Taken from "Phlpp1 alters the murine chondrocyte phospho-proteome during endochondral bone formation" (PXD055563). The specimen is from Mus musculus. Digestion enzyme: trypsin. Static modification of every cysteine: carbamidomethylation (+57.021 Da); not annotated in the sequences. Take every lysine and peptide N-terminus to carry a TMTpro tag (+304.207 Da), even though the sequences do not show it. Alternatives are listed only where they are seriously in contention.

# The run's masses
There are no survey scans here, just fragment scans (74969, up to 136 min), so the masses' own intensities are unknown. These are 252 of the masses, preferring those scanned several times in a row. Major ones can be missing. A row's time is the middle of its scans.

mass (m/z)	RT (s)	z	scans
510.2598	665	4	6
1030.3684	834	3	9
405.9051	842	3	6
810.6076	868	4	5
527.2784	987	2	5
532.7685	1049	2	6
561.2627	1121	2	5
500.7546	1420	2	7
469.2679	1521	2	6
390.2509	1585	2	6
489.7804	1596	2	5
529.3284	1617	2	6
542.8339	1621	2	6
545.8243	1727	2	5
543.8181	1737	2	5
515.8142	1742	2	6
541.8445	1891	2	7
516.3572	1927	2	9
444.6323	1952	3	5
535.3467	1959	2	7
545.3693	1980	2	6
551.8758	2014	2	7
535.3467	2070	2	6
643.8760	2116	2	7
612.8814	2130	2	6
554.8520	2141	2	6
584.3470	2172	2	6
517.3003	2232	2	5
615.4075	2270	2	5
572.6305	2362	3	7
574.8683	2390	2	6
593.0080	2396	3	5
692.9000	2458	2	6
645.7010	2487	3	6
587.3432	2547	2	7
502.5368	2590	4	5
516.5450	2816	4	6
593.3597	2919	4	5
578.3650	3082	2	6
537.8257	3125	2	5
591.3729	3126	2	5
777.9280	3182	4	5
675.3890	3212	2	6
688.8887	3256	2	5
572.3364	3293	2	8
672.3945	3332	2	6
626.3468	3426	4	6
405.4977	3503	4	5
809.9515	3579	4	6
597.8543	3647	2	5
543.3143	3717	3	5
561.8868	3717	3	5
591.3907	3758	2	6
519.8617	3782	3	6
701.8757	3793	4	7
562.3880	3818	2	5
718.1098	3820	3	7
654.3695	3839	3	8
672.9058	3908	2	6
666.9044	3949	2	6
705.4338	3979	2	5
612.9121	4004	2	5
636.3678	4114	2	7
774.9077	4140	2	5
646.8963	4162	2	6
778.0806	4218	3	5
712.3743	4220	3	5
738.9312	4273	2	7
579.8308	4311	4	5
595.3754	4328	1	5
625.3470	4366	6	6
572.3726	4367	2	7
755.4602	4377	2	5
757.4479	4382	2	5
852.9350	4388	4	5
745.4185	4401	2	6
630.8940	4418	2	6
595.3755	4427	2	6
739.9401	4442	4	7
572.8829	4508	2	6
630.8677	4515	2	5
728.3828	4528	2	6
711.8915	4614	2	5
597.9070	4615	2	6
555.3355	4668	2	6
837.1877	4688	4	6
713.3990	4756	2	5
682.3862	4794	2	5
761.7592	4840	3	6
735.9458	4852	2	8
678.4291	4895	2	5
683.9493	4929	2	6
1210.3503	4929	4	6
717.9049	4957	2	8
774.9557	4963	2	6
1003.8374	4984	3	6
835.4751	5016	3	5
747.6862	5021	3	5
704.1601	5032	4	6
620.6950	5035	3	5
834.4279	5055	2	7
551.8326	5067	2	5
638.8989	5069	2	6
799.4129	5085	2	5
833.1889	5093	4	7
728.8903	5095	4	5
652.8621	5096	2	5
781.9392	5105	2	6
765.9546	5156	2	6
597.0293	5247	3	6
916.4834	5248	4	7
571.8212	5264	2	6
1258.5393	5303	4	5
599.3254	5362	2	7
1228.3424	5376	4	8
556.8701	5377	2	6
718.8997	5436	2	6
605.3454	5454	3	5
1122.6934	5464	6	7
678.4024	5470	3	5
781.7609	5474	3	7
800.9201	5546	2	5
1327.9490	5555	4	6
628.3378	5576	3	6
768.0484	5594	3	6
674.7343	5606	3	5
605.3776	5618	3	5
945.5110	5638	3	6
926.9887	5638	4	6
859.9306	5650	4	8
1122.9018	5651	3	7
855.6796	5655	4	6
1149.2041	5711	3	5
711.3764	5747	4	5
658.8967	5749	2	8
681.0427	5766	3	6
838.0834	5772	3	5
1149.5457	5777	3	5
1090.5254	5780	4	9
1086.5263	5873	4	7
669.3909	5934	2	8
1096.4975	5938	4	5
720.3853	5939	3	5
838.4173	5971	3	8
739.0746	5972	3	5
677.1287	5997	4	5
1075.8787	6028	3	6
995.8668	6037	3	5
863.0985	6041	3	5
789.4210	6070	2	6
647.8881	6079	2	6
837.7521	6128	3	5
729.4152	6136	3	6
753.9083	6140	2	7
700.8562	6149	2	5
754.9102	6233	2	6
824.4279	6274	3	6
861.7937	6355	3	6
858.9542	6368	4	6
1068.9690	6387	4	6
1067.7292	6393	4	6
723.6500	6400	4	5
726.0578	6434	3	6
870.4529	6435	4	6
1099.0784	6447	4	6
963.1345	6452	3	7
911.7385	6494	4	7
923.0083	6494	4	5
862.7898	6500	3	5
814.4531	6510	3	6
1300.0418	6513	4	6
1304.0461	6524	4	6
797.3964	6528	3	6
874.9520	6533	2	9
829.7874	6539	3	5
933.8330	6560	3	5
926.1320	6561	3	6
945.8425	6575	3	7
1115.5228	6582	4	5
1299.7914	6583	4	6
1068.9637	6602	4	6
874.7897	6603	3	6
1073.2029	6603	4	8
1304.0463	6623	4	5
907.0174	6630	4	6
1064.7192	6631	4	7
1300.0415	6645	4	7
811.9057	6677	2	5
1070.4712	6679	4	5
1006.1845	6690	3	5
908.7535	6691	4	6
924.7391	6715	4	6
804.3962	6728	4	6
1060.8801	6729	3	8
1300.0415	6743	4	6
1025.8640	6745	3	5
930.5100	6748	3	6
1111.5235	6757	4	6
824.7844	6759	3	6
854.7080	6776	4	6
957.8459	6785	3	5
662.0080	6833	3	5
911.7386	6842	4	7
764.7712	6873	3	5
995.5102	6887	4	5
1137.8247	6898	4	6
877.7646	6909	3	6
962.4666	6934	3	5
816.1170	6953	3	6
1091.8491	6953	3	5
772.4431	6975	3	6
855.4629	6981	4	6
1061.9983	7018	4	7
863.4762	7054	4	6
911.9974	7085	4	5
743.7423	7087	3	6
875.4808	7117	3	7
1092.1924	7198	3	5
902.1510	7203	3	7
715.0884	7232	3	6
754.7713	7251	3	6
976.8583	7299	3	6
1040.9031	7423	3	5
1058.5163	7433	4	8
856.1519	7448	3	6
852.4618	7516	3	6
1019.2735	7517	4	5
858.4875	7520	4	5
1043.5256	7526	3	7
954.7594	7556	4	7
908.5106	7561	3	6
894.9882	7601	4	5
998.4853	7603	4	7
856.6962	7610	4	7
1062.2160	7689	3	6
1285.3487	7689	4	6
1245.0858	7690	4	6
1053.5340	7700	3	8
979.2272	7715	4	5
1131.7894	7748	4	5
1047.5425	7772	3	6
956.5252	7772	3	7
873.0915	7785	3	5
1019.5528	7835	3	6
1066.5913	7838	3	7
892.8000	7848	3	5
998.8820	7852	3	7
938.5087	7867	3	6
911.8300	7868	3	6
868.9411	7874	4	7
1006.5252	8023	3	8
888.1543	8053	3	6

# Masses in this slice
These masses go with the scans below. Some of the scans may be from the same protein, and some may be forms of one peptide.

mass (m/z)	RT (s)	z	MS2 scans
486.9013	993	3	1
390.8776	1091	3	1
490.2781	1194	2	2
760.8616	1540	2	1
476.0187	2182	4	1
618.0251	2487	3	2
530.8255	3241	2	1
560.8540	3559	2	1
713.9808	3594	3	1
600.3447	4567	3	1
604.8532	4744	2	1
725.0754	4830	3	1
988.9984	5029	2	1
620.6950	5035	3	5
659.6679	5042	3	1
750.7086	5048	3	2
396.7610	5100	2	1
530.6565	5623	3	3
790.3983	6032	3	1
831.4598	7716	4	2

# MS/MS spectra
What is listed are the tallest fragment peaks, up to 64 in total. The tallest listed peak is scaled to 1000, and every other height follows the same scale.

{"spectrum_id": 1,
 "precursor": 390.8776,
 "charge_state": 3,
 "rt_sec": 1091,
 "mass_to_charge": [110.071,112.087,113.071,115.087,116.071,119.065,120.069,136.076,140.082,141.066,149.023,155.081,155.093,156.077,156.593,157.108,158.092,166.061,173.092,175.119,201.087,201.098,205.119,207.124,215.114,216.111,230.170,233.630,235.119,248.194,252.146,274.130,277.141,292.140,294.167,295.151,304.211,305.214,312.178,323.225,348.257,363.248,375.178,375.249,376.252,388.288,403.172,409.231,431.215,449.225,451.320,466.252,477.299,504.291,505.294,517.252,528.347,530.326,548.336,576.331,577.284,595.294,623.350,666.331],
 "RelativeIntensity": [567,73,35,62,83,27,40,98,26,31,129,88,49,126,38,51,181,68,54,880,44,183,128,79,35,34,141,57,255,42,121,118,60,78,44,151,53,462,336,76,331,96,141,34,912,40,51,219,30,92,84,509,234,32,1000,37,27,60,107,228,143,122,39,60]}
Likeliest peptide: AEAEGPHR (99%)
Protein: Ribosomal RNA processing protein 36 homolog (Rrp36, Q3UFY0)
Peak labels: y(1) (175.119); y(2) (312.178); y(2)(2+) (156.593); y(3) (409.231); y(3)(2+) (205.119); y(4) (466.252); y(4)(2+) (233.630); y(5) (595.294); y(6) (666.331); b(1) (376.252); b(2) (505.294); b(3) (576.331); y(1)-H2O (157.108); y(1)-NH3 (158.092); y(2)-H2O (294.167); y(2)-NH3 (295.151); y(4)-NH3 (449.225); y(5)-H2O (577.284); a(1) (348.257); a(2) (477.299); a(3) (548.336); GP internal (155.081); EA-CO internal (173.092); EA internal (201.087); PH-CO internal (207.124); PH internal (235.119); GPH internal (292.140); H immonium (110.071); R-NH3 immonium (112.087); cleaved tag (305.214)

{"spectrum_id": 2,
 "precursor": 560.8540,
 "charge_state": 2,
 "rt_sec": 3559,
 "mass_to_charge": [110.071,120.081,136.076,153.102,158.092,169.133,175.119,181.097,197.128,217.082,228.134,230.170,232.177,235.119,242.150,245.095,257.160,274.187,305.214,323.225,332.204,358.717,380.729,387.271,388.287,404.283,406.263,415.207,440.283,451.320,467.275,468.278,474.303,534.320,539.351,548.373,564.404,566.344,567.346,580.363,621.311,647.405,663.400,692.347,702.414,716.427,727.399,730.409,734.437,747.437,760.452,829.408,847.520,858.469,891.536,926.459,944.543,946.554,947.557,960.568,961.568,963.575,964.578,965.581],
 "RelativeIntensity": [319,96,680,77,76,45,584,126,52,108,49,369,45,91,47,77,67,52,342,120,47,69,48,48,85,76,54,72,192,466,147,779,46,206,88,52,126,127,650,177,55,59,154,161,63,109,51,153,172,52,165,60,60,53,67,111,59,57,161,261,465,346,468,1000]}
Likeliest peptide: TQISLVR (85%)
Protein: DNA-directed RNA polymerase II subunit RPB2 (Polr2b, Q8CFI7)
Peak labels: y(1) (175.119); y(2) (274.187); y(3) (387.271); y(4) (474.303); b(1) (406.263); b(2) (534.320); b(3) (647.405); b(4) (734.437); b(5) (847.520); y(1)-NH3 (158.092); y(2)-NH3 (257.160); b(4)-H2O (716.427); cleaved tag (305.214)

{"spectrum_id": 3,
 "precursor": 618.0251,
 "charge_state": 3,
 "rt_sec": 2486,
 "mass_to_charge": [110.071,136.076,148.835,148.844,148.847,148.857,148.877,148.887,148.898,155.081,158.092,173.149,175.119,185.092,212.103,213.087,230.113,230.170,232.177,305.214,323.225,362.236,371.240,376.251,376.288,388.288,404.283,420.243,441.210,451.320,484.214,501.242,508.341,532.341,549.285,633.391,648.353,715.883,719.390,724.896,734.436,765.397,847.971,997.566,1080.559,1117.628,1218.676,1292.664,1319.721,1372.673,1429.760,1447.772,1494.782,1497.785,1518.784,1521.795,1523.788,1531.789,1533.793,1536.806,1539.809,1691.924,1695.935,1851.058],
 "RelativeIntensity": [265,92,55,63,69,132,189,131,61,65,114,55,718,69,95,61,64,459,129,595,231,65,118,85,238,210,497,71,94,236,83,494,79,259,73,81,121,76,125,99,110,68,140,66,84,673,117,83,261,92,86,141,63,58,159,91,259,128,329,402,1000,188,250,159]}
Likeliest peptide: VQTTPSKPGGDR with an M+1 precursor (99%)
Protein: Cell division cycle protein 20 homolog (Cdc20, Q9JJ66)
Peak labels: y(1) (175.119); y(5) (501.242); y(8) (1117.628); y(9) (1218.676); y(10) (1319.721); y(11) (1447.772); b(1) (404.283); b(2) (532.341); b(3) (633.391); b(4) (734.436); y(1)-NH3 (158.092); y(5)-NH3 (484.214); y(11)-H2O (1429.760); y(11)-NH3(2+) (715.883); a(1) (376.288); precursor (1851.058); PGG internal (212.103); cleaved tag (305.214)

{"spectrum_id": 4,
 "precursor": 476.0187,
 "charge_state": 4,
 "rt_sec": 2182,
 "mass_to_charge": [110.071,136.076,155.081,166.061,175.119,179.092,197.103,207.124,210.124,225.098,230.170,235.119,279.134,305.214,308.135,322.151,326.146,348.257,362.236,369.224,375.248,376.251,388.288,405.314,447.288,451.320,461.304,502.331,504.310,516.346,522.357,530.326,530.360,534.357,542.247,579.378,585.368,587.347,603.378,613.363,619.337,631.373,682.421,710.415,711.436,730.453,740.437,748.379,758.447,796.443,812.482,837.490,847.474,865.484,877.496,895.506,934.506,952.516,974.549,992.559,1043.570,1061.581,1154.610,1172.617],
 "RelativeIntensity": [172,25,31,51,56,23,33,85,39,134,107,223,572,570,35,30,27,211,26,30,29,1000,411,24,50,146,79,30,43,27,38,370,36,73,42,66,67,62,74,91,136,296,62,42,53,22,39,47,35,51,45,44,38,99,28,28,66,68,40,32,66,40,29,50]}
Likeliest peptide: APGTPHSHTKPY (99%)
Protein: Large ribosomal subunit protein eL18 (Rpl18, P35980)
Peak labels: y(2) (279.134); y(3) (711.436); y(4) (812.482); b(1) (376.251); b(3) (530.326); b(4) (631.373); b(6) (865.484); b(7) (952.516); b(4)-H2O (613.363); b(5)-H2O (710.415); b(6)-H2O (847.474); b(7)-H2O (934.506); b(9)-H2O (1172.617); a(1) (348.257); a(3) (502.331); a(4) (603.378); a(6) (837.490); PG internal (155.081); HS-CO internal (197.103); PH-CO internal (207.124); HS internal (225.098); PH internal (235.119); SHT-H2O internal (308.135); PHS internal (322.151); SHT internal (326.146); TK-H2O internal (516.346); KP internal (530.360); TK internal (534.357); SHTK internal (758.447); PHSHTK internal (992.559); H immonium (110.071); Y immonium (136.076); cleaved tag (305.214)

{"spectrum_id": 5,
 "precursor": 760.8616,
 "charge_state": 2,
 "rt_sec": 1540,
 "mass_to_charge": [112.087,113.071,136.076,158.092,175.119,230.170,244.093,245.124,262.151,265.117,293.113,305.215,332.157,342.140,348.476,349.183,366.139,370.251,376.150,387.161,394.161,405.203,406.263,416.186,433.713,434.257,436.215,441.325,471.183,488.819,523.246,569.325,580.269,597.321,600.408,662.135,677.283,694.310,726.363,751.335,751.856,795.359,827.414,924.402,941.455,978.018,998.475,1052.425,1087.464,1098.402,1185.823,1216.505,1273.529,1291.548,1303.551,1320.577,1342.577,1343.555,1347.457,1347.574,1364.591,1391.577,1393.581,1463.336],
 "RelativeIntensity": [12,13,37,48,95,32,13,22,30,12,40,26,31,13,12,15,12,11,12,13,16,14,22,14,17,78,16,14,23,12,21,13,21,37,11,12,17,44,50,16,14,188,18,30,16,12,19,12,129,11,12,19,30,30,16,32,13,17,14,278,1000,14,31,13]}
Likeliest peptide: EYETGGGSSSSR (99%)
Protein: RNA-binding protein 15 (Rbm15, Q0VBL3)
Peak labels: y(1) (175.119); y(2) (262.151); y(3) (349.183); y(4) (436.215); y(5) (523.246); y(6) (580.269); y(8) (694.310); y(9) (795.359); y(10) (924.402); y(11) (1087.464); b(1) (434.257); b(2) (597.321); b(3) (726.363); b(4) (827.414); b(6) (941.455); b(7) (998.475); y(1)-NH3 (158.092); y(2)-NH3 (245.124); y(3)-NH3 (332.157); y(8)-NH3 (677.283); a(1) (406.263); a(2) (569.325); precursor-H2O(2+) (751.856); YET-H2O internal (376.150); YET internal (394.161); R-NH3 immonium (112.087); Y immonium (136.076); cleaved tag (305.215)

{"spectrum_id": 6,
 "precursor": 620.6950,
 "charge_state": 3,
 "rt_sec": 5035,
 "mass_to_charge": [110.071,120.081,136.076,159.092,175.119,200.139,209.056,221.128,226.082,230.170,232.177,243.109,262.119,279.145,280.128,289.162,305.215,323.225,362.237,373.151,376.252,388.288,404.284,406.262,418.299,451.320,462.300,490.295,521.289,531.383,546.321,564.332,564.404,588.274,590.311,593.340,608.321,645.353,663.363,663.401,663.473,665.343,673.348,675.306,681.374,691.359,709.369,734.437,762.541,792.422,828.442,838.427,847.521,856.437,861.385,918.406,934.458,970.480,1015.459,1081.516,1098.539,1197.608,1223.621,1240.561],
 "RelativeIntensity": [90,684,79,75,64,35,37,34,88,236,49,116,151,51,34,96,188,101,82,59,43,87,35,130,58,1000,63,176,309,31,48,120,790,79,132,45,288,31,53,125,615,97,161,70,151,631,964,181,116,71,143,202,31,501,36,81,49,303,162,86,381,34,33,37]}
Likeliest peptide: TN[Deamidated]STFNQVVLK (99%)
Protein: Large ribosomal subunit protein eL18 (Rpl18, P35980)
Peak labels: y(1) (451.320); y(2) (564.404); y(3) (663.473); y(4) (762.541); b(1) (406.262); b(2) (521.289); b(3) (608.321); b(4) (709.369); b(5) (856.437); b(6) (970.480); b(7) (1098.539); b(8) (1197.608); b(3)-H2O (590.311); b(4)-H2O (691.359); b(5)-H2O (838.427); b(7)-NH3 (1081.516); a(4) (681.374); a(5) (828.442); NQ internal (243.109); FN internal (262.119); F immonium (120.081); cleaved tag (305.215)

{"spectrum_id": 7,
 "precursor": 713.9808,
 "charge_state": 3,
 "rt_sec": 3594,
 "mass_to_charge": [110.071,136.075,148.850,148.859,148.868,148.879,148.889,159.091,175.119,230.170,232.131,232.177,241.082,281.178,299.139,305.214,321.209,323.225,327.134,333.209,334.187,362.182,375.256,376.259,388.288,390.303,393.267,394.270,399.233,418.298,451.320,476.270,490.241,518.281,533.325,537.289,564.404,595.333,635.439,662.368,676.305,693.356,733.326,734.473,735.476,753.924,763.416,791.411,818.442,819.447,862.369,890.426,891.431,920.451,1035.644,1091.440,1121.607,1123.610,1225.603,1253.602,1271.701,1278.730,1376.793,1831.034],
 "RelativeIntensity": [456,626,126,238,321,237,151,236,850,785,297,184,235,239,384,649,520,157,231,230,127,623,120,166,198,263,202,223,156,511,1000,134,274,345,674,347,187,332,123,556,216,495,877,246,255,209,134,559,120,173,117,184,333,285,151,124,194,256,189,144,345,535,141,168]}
Likeliest peptide: LDEEEEDNEGGEWER (99%)
Protein: Eukaryotic translation initiation factor 3 subunit C (Eif3c, Q8R1B4)
Peak labels: y(1) (175.119); y(3) (490.241); y(5) (676.305); y(6) (733.326); y(7) (862.369); y(9) (1091.440); b(1) (418.298); b(2) (533.325); b(3) (662.368); b(4) (791.411); b(5) (920.451); a(1) (390.303); a(4) (763.416); W immonium (159.091); cleaved tag (305.214)

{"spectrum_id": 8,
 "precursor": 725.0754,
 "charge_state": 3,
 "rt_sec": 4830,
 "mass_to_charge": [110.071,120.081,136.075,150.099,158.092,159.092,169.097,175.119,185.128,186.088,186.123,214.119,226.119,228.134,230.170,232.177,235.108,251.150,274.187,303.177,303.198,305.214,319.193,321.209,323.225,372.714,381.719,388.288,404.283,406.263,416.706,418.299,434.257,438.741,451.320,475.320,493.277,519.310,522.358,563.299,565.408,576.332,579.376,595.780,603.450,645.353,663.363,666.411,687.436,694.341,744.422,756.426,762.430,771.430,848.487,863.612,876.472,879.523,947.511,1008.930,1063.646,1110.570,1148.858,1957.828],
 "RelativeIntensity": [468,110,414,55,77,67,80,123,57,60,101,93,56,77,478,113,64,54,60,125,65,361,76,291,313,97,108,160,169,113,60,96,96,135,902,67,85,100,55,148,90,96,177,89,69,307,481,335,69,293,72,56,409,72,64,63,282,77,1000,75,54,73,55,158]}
Likeliest peptide: VDGSVNAYAINVSQK (99%)
Protein: U4/U6.U5 small nuclear ribonucleoprotein 27 kDa protein (Snrnp27, Q8K194)
Peak labels: y(1) (451.320); y(2) (579.376); y(3) (666.411); y(5) (879.523); y(7) (1063.646); b(1) (404.283); b(2) (519.310); b(3) (576.332); b(4) (663.363); b(5) (762.430); b(6) (876.472); b(7) (947.511); b(8) (1110.570); b(4)-H2O (645.353); b(5)-H2O (744.422); NA-CO internal (158.092); AI internal (185.128); NA internal (186.088); VN-CO internal (186.123); VN internal (214.119); IN internal (228.134); AY internal (235.108); Y immonium (136.075); cleaved tag (305.214)

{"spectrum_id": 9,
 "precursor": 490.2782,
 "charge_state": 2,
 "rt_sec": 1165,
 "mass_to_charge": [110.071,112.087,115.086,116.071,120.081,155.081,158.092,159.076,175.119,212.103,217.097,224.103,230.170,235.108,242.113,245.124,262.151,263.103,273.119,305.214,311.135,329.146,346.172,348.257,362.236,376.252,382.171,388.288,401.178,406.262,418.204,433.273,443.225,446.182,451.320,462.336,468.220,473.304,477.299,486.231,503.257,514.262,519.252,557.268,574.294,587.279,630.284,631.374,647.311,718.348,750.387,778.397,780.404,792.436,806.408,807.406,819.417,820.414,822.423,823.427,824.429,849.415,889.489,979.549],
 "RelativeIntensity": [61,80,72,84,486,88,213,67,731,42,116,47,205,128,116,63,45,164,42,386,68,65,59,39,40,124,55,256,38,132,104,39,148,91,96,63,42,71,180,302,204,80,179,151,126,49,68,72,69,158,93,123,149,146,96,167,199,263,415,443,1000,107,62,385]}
Likeliest peptide: ATPGSSR (65%)
Protein: Cell division cycle protein 20 homolog (Cdc20, Q9JJ66), if the peptide is right
Peak labels: y(1) (175.119); y(2) (262.151); y(5) (503.257); b(1) (376.252); b(2) (477.299); b(4) (631.374); y(1)-NH3 (158.092); y(2)-NH3 (245.124); y(5)-NH3 (486.231); y(6)-NH3 (587.279); a(1) (348.257); precursor (979.549); PGS-H2O internal (224.103); PGS internal (242.113); PGSS internal (329.146); R-NH3 immonium (112.087); cleaved tag (305.214)

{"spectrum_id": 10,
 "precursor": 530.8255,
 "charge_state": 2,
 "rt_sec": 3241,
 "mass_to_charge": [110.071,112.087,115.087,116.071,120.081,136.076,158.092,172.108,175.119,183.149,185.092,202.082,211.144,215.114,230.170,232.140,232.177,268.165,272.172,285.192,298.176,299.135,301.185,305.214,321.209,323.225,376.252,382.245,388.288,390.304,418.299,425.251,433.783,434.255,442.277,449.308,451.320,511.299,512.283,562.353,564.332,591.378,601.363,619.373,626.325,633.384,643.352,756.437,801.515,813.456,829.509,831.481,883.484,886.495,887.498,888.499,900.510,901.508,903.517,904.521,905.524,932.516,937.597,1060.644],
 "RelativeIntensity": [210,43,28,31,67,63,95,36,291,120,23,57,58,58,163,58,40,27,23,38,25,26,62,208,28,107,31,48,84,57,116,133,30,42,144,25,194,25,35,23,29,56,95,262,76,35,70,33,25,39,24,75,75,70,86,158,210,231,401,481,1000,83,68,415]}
Likeliest peptide: LNSPIGR (85%)
Protein: DNA-directed RNA polymerase II subunit RPB2 (Polr2b, Q8CFI7)
Peak labels: y(1) (175.119); y(2) (232.140); y(4) (442.277); y(6) (643.352); b(1) (418.299); b(3) (619.373); b(5) (829.509); y(1)-NH3 (158.092); y(2)-NH3 (215.114); y(4)-NH3 (425.251); y(5)-H2O (511.299); y(5)-NH3 (512.283); y(6)-NH3 (626.325); b(3)-H2O (601.363); a(1) (390.304); a(3) (591.378); a(5) (801.515); precursor (1060.644); PIG internal (268.165); SPI internal (298.176); NSP internal (299.135); R-NH3 immonium (112.087); cleaved tag (305.214)

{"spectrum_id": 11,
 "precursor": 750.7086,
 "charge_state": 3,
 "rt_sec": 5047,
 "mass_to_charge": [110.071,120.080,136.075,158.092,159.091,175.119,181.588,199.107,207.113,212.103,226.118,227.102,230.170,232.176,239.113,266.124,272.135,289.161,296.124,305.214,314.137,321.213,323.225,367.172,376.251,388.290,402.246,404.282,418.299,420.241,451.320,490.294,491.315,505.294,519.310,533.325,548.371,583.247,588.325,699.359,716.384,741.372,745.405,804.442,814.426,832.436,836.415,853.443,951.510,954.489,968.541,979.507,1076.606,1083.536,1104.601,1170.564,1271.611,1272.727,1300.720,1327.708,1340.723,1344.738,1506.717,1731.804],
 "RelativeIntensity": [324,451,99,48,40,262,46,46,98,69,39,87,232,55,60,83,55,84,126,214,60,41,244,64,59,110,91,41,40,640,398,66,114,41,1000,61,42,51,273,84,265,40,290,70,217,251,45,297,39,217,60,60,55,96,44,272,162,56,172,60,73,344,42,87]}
Likeliest peptide: DVPESFTSETHQWLNR (99%)
Protein: WD repeat-containing protein 75 (Wdr75, Q3U821)
Peak labels: y(1) (175.119); y(2) (289.161); y(3) (402.246); y(4) (588.325); y(5) (716.384); y(6) (853.443); y(7) (954.489); y(8) (1083.536); y(9) (1170.564); y(10) (1271.611); y(14) (1731.804); b(1) (420.241); b(2) (519.310); b(4) (745.405); b(5) (832.436); b(6) (979.507); y(1)-NH3 (158.092); y(2)-NH3 (272.135); y(5)-NH3 (699.359); y(6)-NH3 (836.415); b(5)-H2O (814.426); a(2) (491.315); a(5) (804.442); a(6) (951.510); PE-CO internal (199.107); PE internal (227.102); TH internal (239.113); HQ internal (266.124); THQ internal (367.172); H immonium (110.071); F immonium (120.080); W immonium (159.091); cleaved tag (305.214)

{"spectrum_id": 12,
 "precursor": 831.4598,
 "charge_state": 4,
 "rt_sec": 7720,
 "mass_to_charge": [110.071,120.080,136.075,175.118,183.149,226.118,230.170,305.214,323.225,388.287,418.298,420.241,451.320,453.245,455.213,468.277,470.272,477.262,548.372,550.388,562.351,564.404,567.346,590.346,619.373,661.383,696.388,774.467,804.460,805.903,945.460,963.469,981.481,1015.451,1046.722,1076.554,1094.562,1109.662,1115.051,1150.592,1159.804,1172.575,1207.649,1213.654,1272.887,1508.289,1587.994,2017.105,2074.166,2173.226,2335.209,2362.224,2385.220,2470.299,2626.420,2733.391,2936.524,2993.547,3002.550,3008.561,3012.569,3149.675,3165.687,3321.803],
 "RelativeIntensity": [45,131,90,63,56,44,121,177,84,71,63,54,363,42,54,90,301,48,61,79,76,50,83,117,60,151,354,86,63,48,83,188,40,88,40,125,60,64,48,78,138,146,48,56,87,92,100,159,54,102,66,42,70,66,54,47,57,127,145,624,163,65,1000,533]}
Likeliest peptide: none found

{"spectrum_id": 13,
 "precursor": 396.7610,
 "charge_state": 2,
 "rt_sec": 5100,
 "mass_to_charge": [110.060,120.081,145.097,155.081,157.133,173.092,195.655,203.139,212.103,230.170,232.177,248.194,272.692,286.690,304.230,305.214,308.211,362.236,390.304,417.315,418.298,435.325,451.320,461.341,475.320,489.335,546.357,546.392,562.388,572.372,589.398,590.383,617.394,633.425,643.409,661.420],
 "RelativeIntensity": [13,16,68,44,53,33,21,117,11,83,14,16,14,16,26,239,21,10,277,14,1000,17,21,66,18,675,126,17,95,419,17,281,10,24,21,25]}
Likeliest peptide: no peptide assigned

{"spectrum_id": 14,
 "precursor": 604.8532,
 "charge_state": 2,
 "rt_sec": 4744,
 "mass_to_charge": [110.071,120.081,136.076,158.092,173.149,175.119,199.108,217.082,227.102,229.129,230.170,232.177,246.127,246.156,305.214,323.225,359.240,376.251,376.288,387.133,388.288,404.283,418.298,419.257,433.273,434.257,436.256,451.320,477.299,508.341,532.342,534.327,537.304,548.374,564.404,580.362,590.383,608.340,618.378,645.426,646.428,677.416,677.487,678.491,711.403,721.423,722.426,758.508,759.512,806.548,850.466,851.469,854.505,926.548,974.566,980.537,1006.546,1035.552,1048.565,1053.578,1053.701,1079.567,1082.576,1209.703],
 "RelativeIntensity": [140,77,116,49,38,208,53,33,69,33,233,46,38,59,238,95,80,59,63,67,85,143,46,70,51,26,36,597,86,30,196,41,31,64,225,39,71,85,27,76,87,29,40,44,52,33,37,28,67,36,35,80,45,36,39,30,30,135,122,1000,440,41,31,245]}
Likeliest peptide: MTALELAR (90%)
Protein: Dehydrogenase/reductase SDR family member 13 (Dhrs13, Q5SS80)
Peak labels: y(1) (175.119); y(2) (246.156); y(3) (359.240); b(1) (436.256); b(2) (537.304); b(3) (608.340); b(4) (721.423); b(5) (850.466); y(1)-NH3 (158.092); y(2)-NH3 (229.129); cleaved tag (305.214)

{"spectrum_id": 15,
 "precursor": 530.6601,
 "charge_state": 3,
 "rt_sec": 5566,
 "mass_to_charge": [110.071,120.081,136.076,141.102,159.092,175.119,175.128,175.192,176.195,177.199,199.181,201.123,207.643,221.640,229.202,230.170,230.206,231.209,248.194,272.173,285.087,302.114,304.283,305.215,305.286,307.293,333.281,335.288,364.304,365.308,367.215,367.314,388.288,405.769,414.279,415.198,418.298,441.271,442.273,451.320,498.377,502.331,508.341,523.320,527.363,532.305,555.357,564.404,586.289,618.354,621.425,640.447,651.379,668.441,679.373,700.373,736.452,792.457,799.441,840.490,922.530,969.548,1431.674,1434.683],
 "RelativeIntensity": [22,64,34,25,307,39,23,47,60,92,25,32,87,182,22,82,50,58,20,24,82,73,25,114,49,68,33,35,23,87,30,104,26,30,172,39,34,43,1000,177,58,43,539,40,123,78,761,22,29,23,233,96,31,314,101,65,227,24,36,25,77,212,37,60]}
Likeliest peptide: HLLWDLGK (99%)
Protein: Succinate dehydrogenase cytochrome b560 subunit, mitochondrial (Sdhc, Q9CZB0)
Peak labels: y(1) (451.320); y(2) (508.341); y(3) (621.425); y(4) (736.452); y(5) (922.530); b(1) (442.273); b(1)(2+) (221.640); b(2) (555.357); b(3) (668.441); b(5) (969.548); a(1) (414.279); a(2) (527.363); a(3) (640.447); WD internal (302.114); LWD internal (415.198); H immonium (110.071); W immonium (159.092); cleaved tag (305.215)

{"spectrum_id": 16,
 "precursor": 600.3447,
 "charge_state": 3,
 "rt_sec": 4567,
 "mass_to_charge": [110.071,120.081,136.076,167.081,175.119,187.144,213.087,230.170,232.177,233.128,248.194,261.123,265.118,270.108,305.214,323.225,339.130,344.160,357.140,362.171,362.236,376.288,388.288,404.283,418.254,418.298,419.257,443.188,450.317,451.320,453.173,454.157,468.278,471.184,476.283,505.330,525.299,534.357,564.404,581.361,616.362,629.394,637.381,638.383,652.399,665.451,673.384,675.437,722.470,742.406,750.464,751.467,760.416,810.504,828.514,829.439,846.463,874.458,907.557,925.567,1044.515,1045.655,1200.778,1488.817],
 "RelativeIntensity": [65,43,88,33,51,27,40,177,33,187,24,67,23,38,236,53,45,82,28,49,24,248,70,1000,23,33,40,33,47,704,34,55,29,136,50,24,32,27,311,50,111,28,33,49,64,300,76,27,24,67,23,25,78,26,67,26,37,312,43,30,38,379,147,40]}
Likeliest peptide: VPN[Deamidated]GSNPYTLK (98%)
Protein: Heterogeneous nuclear ribonucleoprotein L-like (Hnrnpll, Q921F4)
Peak labels: y(1) (451.320); y(2) (564.404); y(3) (665.451); y(4) (828.514); y(5) (925.567); b(1) (404.283); b(3) (616.362); b(4) (673.384); b(5) (760.416); b(6) (874.458); y(4)-H2O (810.504); y(5)-H2O (907.557); b(5)-H2O (742.406); a(1) (376.288); a(6) (846.463); PN[Deamidated] internal (213.087); PY-CO internal (233.128); PY internal (261.123); YT internal (265.118); PN[Deamidated]G internal (270.108); PYT-H2O internal (344.160); PN[Deamidated]GS internal (357.140); PYT internal (362.171); PN[Deamidated]GSN internal (471.184); Y immonium (136.076); cleaved tag (305.214)

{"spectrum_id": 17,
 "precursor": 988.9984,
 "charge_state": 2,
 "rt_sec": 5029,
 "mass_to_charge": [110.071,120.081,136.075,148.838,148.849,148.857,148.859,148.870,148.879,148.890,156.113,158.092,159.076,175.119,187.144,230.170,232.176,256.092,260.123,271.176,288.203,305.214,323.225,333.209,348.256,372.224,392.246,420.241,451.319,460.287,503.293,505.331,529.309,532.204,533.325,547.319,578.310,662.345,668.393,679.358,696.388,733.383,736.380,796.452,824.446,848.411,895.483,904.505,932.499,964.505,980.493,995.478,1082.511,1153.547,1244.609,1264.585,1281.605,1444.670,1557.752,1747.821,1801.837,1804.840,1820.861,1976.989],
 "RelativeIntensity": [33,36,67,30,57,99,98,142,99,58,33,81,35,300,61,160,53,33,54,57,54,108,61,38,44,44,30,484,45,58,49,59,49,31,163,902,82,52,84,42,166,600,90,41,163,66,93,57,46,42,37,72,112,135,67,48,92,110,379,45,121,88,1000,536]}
Likeliest peptide: DLYQASFDADSATLR (99%)
Protein: Integrator complex subunit 7 (Ints7, Q7TQK1)
Peak labels: y(1) (175.119); y(2) (288.203); y(4) (460.287); y(5) (547.319); y(6) (662.345); y(7) (733.383); y(8) (848.411); y(9) (995.478); y(10) (1082.511); y(11) (1153.547); y(12) (1281.605); y(13) (1444.670); y(14) (1557.752); b(1) (420.241); b(2) (533.325); b(3) (696.388); b(4) (824.446); b(5) (895.483); b(8) (1244.609); y(1)-NH3 (158.092); y(2)-NH3 (271.176); y(3)-NH3 (372.224); y(5)-H2O (529.309); y(12)-NH3 (1264.585); b(6)-H2O (964.505); a(1) (392.246); a(2) (505.331); a(3) (668.393); a(4) (796.452); precursor (1976.989); AS internal (159.076); SAT internal (260.123); F immonium (120.081); Y immonium (136.075); cleaved tag (305.214)

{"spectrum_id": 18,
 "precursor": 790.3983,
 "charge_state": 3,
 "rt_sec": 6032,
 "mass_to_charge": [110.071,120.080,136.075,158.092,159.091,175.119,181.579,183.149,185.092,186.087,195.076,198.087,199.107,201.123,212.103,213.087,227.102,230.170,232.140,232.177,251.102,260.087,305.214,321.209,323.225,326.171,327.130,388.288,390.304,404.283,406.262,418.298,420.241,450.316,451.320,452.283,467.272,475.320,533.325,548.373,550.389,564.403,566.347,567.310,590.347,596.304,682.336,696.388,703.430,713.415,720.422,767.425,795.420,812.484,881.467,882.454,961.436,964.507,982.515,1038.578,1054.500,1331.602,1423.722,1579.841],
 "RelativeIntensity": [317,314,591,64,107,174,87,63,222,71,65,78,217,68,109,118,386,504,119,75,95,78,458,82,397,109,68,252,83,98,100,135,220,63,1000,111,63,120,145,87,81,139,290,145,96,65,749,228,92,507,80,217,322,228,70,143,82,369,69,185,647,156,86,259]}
Likeliest peptide: FDDLSGDYNPEVFDK (99%)
Protein: Ribosomal RNA processing protein 36 homolog (Rrp36, Q3UFY0)
Peak labels: y(1) (451.320); y(2) (566.347); y(3) (713.415); y(4) (812.484); y(6) (1038.578); b(1) (452.283); b(2) (567.310); b(3) (682.336); b(4) (795.420); b(5) (882.454); b(7) (1054.500); b(9) (1331.602); y(3)-NH3 (696.388); a(4) (767.425); PE-CO internal (199.107); LS internal (201.123); NP internal (212.103); PE internal (227.102); SGD internal (260.087); PEV internal (326.171); F immonium (120.080); Y immonium (136.075); cleaved tag (305.214)

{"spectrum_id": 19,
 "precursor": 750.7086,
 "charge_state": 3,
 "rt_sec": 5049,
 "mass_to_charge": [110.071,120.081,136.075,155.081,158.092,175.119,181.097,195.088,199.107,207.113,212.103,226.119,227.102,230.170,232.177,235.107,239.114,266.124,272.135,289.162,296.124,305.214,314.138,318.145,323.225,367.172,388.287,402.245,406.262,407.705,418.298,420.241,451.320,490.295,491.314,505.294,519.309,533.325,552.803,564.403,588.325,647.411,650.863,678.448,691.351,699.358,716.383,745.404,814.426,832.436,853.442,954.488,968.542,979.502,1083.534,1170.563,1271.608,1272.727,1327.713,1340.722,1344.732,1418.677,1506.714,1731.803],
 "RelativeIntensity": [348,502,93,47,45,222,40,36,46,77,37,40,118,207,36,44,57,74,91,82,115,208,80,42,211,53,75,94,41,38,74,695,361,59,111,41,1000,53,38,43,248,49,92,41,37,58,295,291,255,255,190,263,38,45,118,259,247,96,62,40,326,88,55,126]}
The same precursor as scan 11 and at about the same time. Recurring here: that scan's y(4), y(5), y(6), y(7), y(8), y(9), y(10) and y(14).
Likeliest peptide: DVPESFTSETHQWLNR (99%)
Protein: WD repeat-containing protein 75 (Wdr75, Q3U821)
Peak labels: y(1) (175.119); y(2) (289.162); y(3) (402.245); y(4) (588.325); y(5) (716.383); y(6) (853.442); y(7) (954.488); y(8) (1083.534); y(9) (1170.563); y(10) (1271.608); y(11) (1418.677); y(14) (1731.803); b(1) (420.241); b(2) (519.309); b(4) (745.404); b(5) (832.436); b(6) (979.502); y(1)-NH3 (158.092); y(2)-NH3 (272.135); y(5)-NH3 (699.358); b(5)-H2O (814.426); a(2) (491.314); PE-CO internal (199.107); SF-CO internal (207.113); PE internal (227.102); SF internal (235.107); TH internal (239.114); HQ internal (266.124); THQ internal (367.172); H immonium (110.071); F immonium (120.081); cleaved tag (305.214)

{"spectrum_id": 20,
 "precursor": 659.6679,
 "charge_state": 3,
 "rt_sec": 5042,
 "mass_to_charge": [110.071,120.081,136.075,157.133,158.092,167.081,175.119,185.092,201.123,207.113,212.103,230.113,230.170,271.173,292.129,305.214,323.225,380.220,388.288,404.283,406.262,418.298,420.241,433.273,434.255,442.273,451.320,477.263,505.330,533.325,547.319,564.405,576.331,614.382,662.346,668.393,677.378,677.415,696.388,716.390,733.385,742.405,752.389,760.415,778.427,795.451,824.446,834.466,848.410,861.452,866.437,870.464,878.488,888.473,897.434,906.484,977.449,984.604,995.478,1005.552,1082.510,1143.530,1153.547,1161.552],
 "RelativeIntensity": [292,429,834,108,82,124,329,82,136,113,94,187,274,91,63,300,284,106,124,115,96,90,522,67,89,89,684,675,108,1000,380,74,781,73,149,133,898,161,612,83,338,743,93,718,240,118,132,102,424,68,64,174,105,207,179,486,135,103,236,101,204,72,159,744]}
The same neutral mass as scan 17, in a different charge state and at about the same time. The peaks in common include that scan's y(1), y(5), y(6), y(7), y(8), y(9), y(10) and y(11).
Likeliest peptide: DLYQASFDADSATLR (99%)
Protein: Integrator complex subunit 7 (Ints7, Q7TQK1)
Peak labels: y(1) (175.119); y(5) (547.319); y(6) (662.346); y(7) (733.385); y(8) (848.410); y(9) (995.478); y(10) (1082.510); y(11) (1153.547); b(1) (420.241); b(2) (533.325); b(3) (696.388); b(4) (824.446); y(1)-NH3 (158.092); y(2)-NH3 (271.173); y(4)-H2O (442.273); a(2) (505.330); a(3) (668.393); F immonium (120.081); Y immonium (136.075); cleaved tag (305.214)

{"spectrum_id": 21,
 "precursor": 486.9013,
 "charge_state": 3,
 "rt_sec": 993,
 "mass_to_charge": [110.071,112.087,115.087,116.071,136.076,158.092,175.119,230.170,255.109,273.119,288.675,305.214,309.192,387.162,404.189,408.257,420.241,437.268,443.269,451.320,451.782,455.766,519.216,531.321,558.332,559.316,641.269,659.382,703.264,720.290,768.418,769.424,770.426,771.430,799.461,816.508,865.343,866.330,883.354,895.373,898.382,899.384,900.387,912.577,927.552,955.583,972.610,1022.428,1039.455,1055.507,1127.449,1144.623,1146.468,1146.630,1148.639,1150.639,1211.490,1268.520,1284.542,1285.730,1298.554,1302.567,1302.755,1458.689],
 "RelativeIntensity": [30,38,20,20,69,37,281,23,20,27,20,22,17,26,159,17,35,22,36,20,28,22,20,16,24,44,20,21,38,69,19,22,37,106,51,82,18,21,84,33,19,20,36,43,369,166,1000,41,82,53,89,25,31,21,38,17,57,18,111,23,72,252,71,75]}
Likeliest peptide: DRYNSDNDR (99%)
Protein: RNA-binding protein 15 (Rbm15, Q0VBL3)
Peak labels: y(1) (175.119); y(3) (404.189); y(4) (519.216); y(6) (720.290); y(7) (883.354); y(8) (1039.455); b(1) (420.241); b(2)(2+) (288.675); b(6) (1055.507); y(1)-NH3 (158.092); y(2)-NH3 (273.119); y(3)-NH3 (387.162); y(6)-NH3 (703.264); y(7)-H2O (865.343); y(7)-NH3 (866.330); y(8)-NH3 (1022.428); b(2)-H2O (558.332); b(2)-NH3 (559.316); precursor (1458.689); R-NH3 immonium (112.087); Y immonium (136.076); cleaved tag (305.214)

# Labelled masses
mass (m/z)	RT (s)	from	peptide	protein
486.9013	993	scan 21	DRYNSDNDR	Rbm15
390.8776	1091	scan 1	AEAEGPHR	Rrp36
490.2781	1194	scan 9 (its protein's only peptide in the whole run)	ATPGSSR (uncertain)	Cdc20, if the peptide is right (rests on one peptide)
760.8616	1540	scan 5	EYETGGGSSSSR	Rbm15
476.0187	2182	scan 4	APGTPHSHTKPY	Rpl18
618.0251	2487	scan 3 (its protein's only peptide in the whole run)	VQTTPSKPGGDR with an M+1 precursor	Cdc20 (rests on one peptide)
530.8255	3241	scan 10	LNSPIGR	Polr2b
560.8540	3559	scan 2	TQISLVR	Polr2b
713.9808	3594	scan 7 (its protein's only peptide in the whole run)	LDEEEEDNEGGEWER	Eif3c (rests on one peptide)
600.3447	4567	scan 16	VPN[Deamidated]GSNPYTLK	Hnrnpll
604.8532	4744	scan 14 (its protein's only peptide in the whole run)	MTALELAR	Dhrs13 (rests on one peptide)
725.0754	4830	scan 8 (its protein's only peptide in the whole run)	VDGSVNAYAINVSQK	Snrnp27 (rests on one peptide)
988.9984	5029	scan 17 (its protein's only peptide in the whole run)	DLYQASFDADSATLR	Ints7 (rests on one peptide)
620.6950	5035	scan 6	TN[Deamidated]STFNQVVLK	Rpl18
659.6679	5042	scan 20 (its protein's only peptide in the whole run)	DLYQASFDADSATLR	Ints7 (rests on one peptide)
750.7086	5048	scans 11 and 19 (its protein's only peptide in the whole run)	DVPESFTSETHQWLNR	Wdr75 (rests on one peptide)
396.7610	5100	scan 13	unlabelled	-
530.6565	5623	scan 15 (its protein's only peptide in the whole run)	HLLWDLGK	Sdhc (rests on one peptide)
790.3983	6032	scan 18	FDDLSGDYNPEVFDK	Rrp36
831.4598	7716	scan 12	unlabelled	-

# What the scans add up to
- Scans 1 and 18: 2 peptides of Ribosomal RNA processing protein 36 homolog (Rrp36, Q3UFY0). These scans cover residues 10-17 and 107-121 of its 244 residues.
- Scans 2 and 10: 2 peptides of DNA-directed RNA polymerase II subunit RPB2 (Polr2b, Q8CFI7). These scans cover residues 485-491 and 1144-1150 of its 1174 residues.
- Scans 4 and 6: 2 peptides of Large ribosomal subunit protein eL18 (Rpl18, P35980). These scans cover residues 39-49 and 155-166 of its 188 residues.
- Scans 5 and 21: 2 peptides of RNA-binding protein 15 (Rbm15, Q0VBL3). These scans cover residues 110-121 and 682-690 of its 962 residues.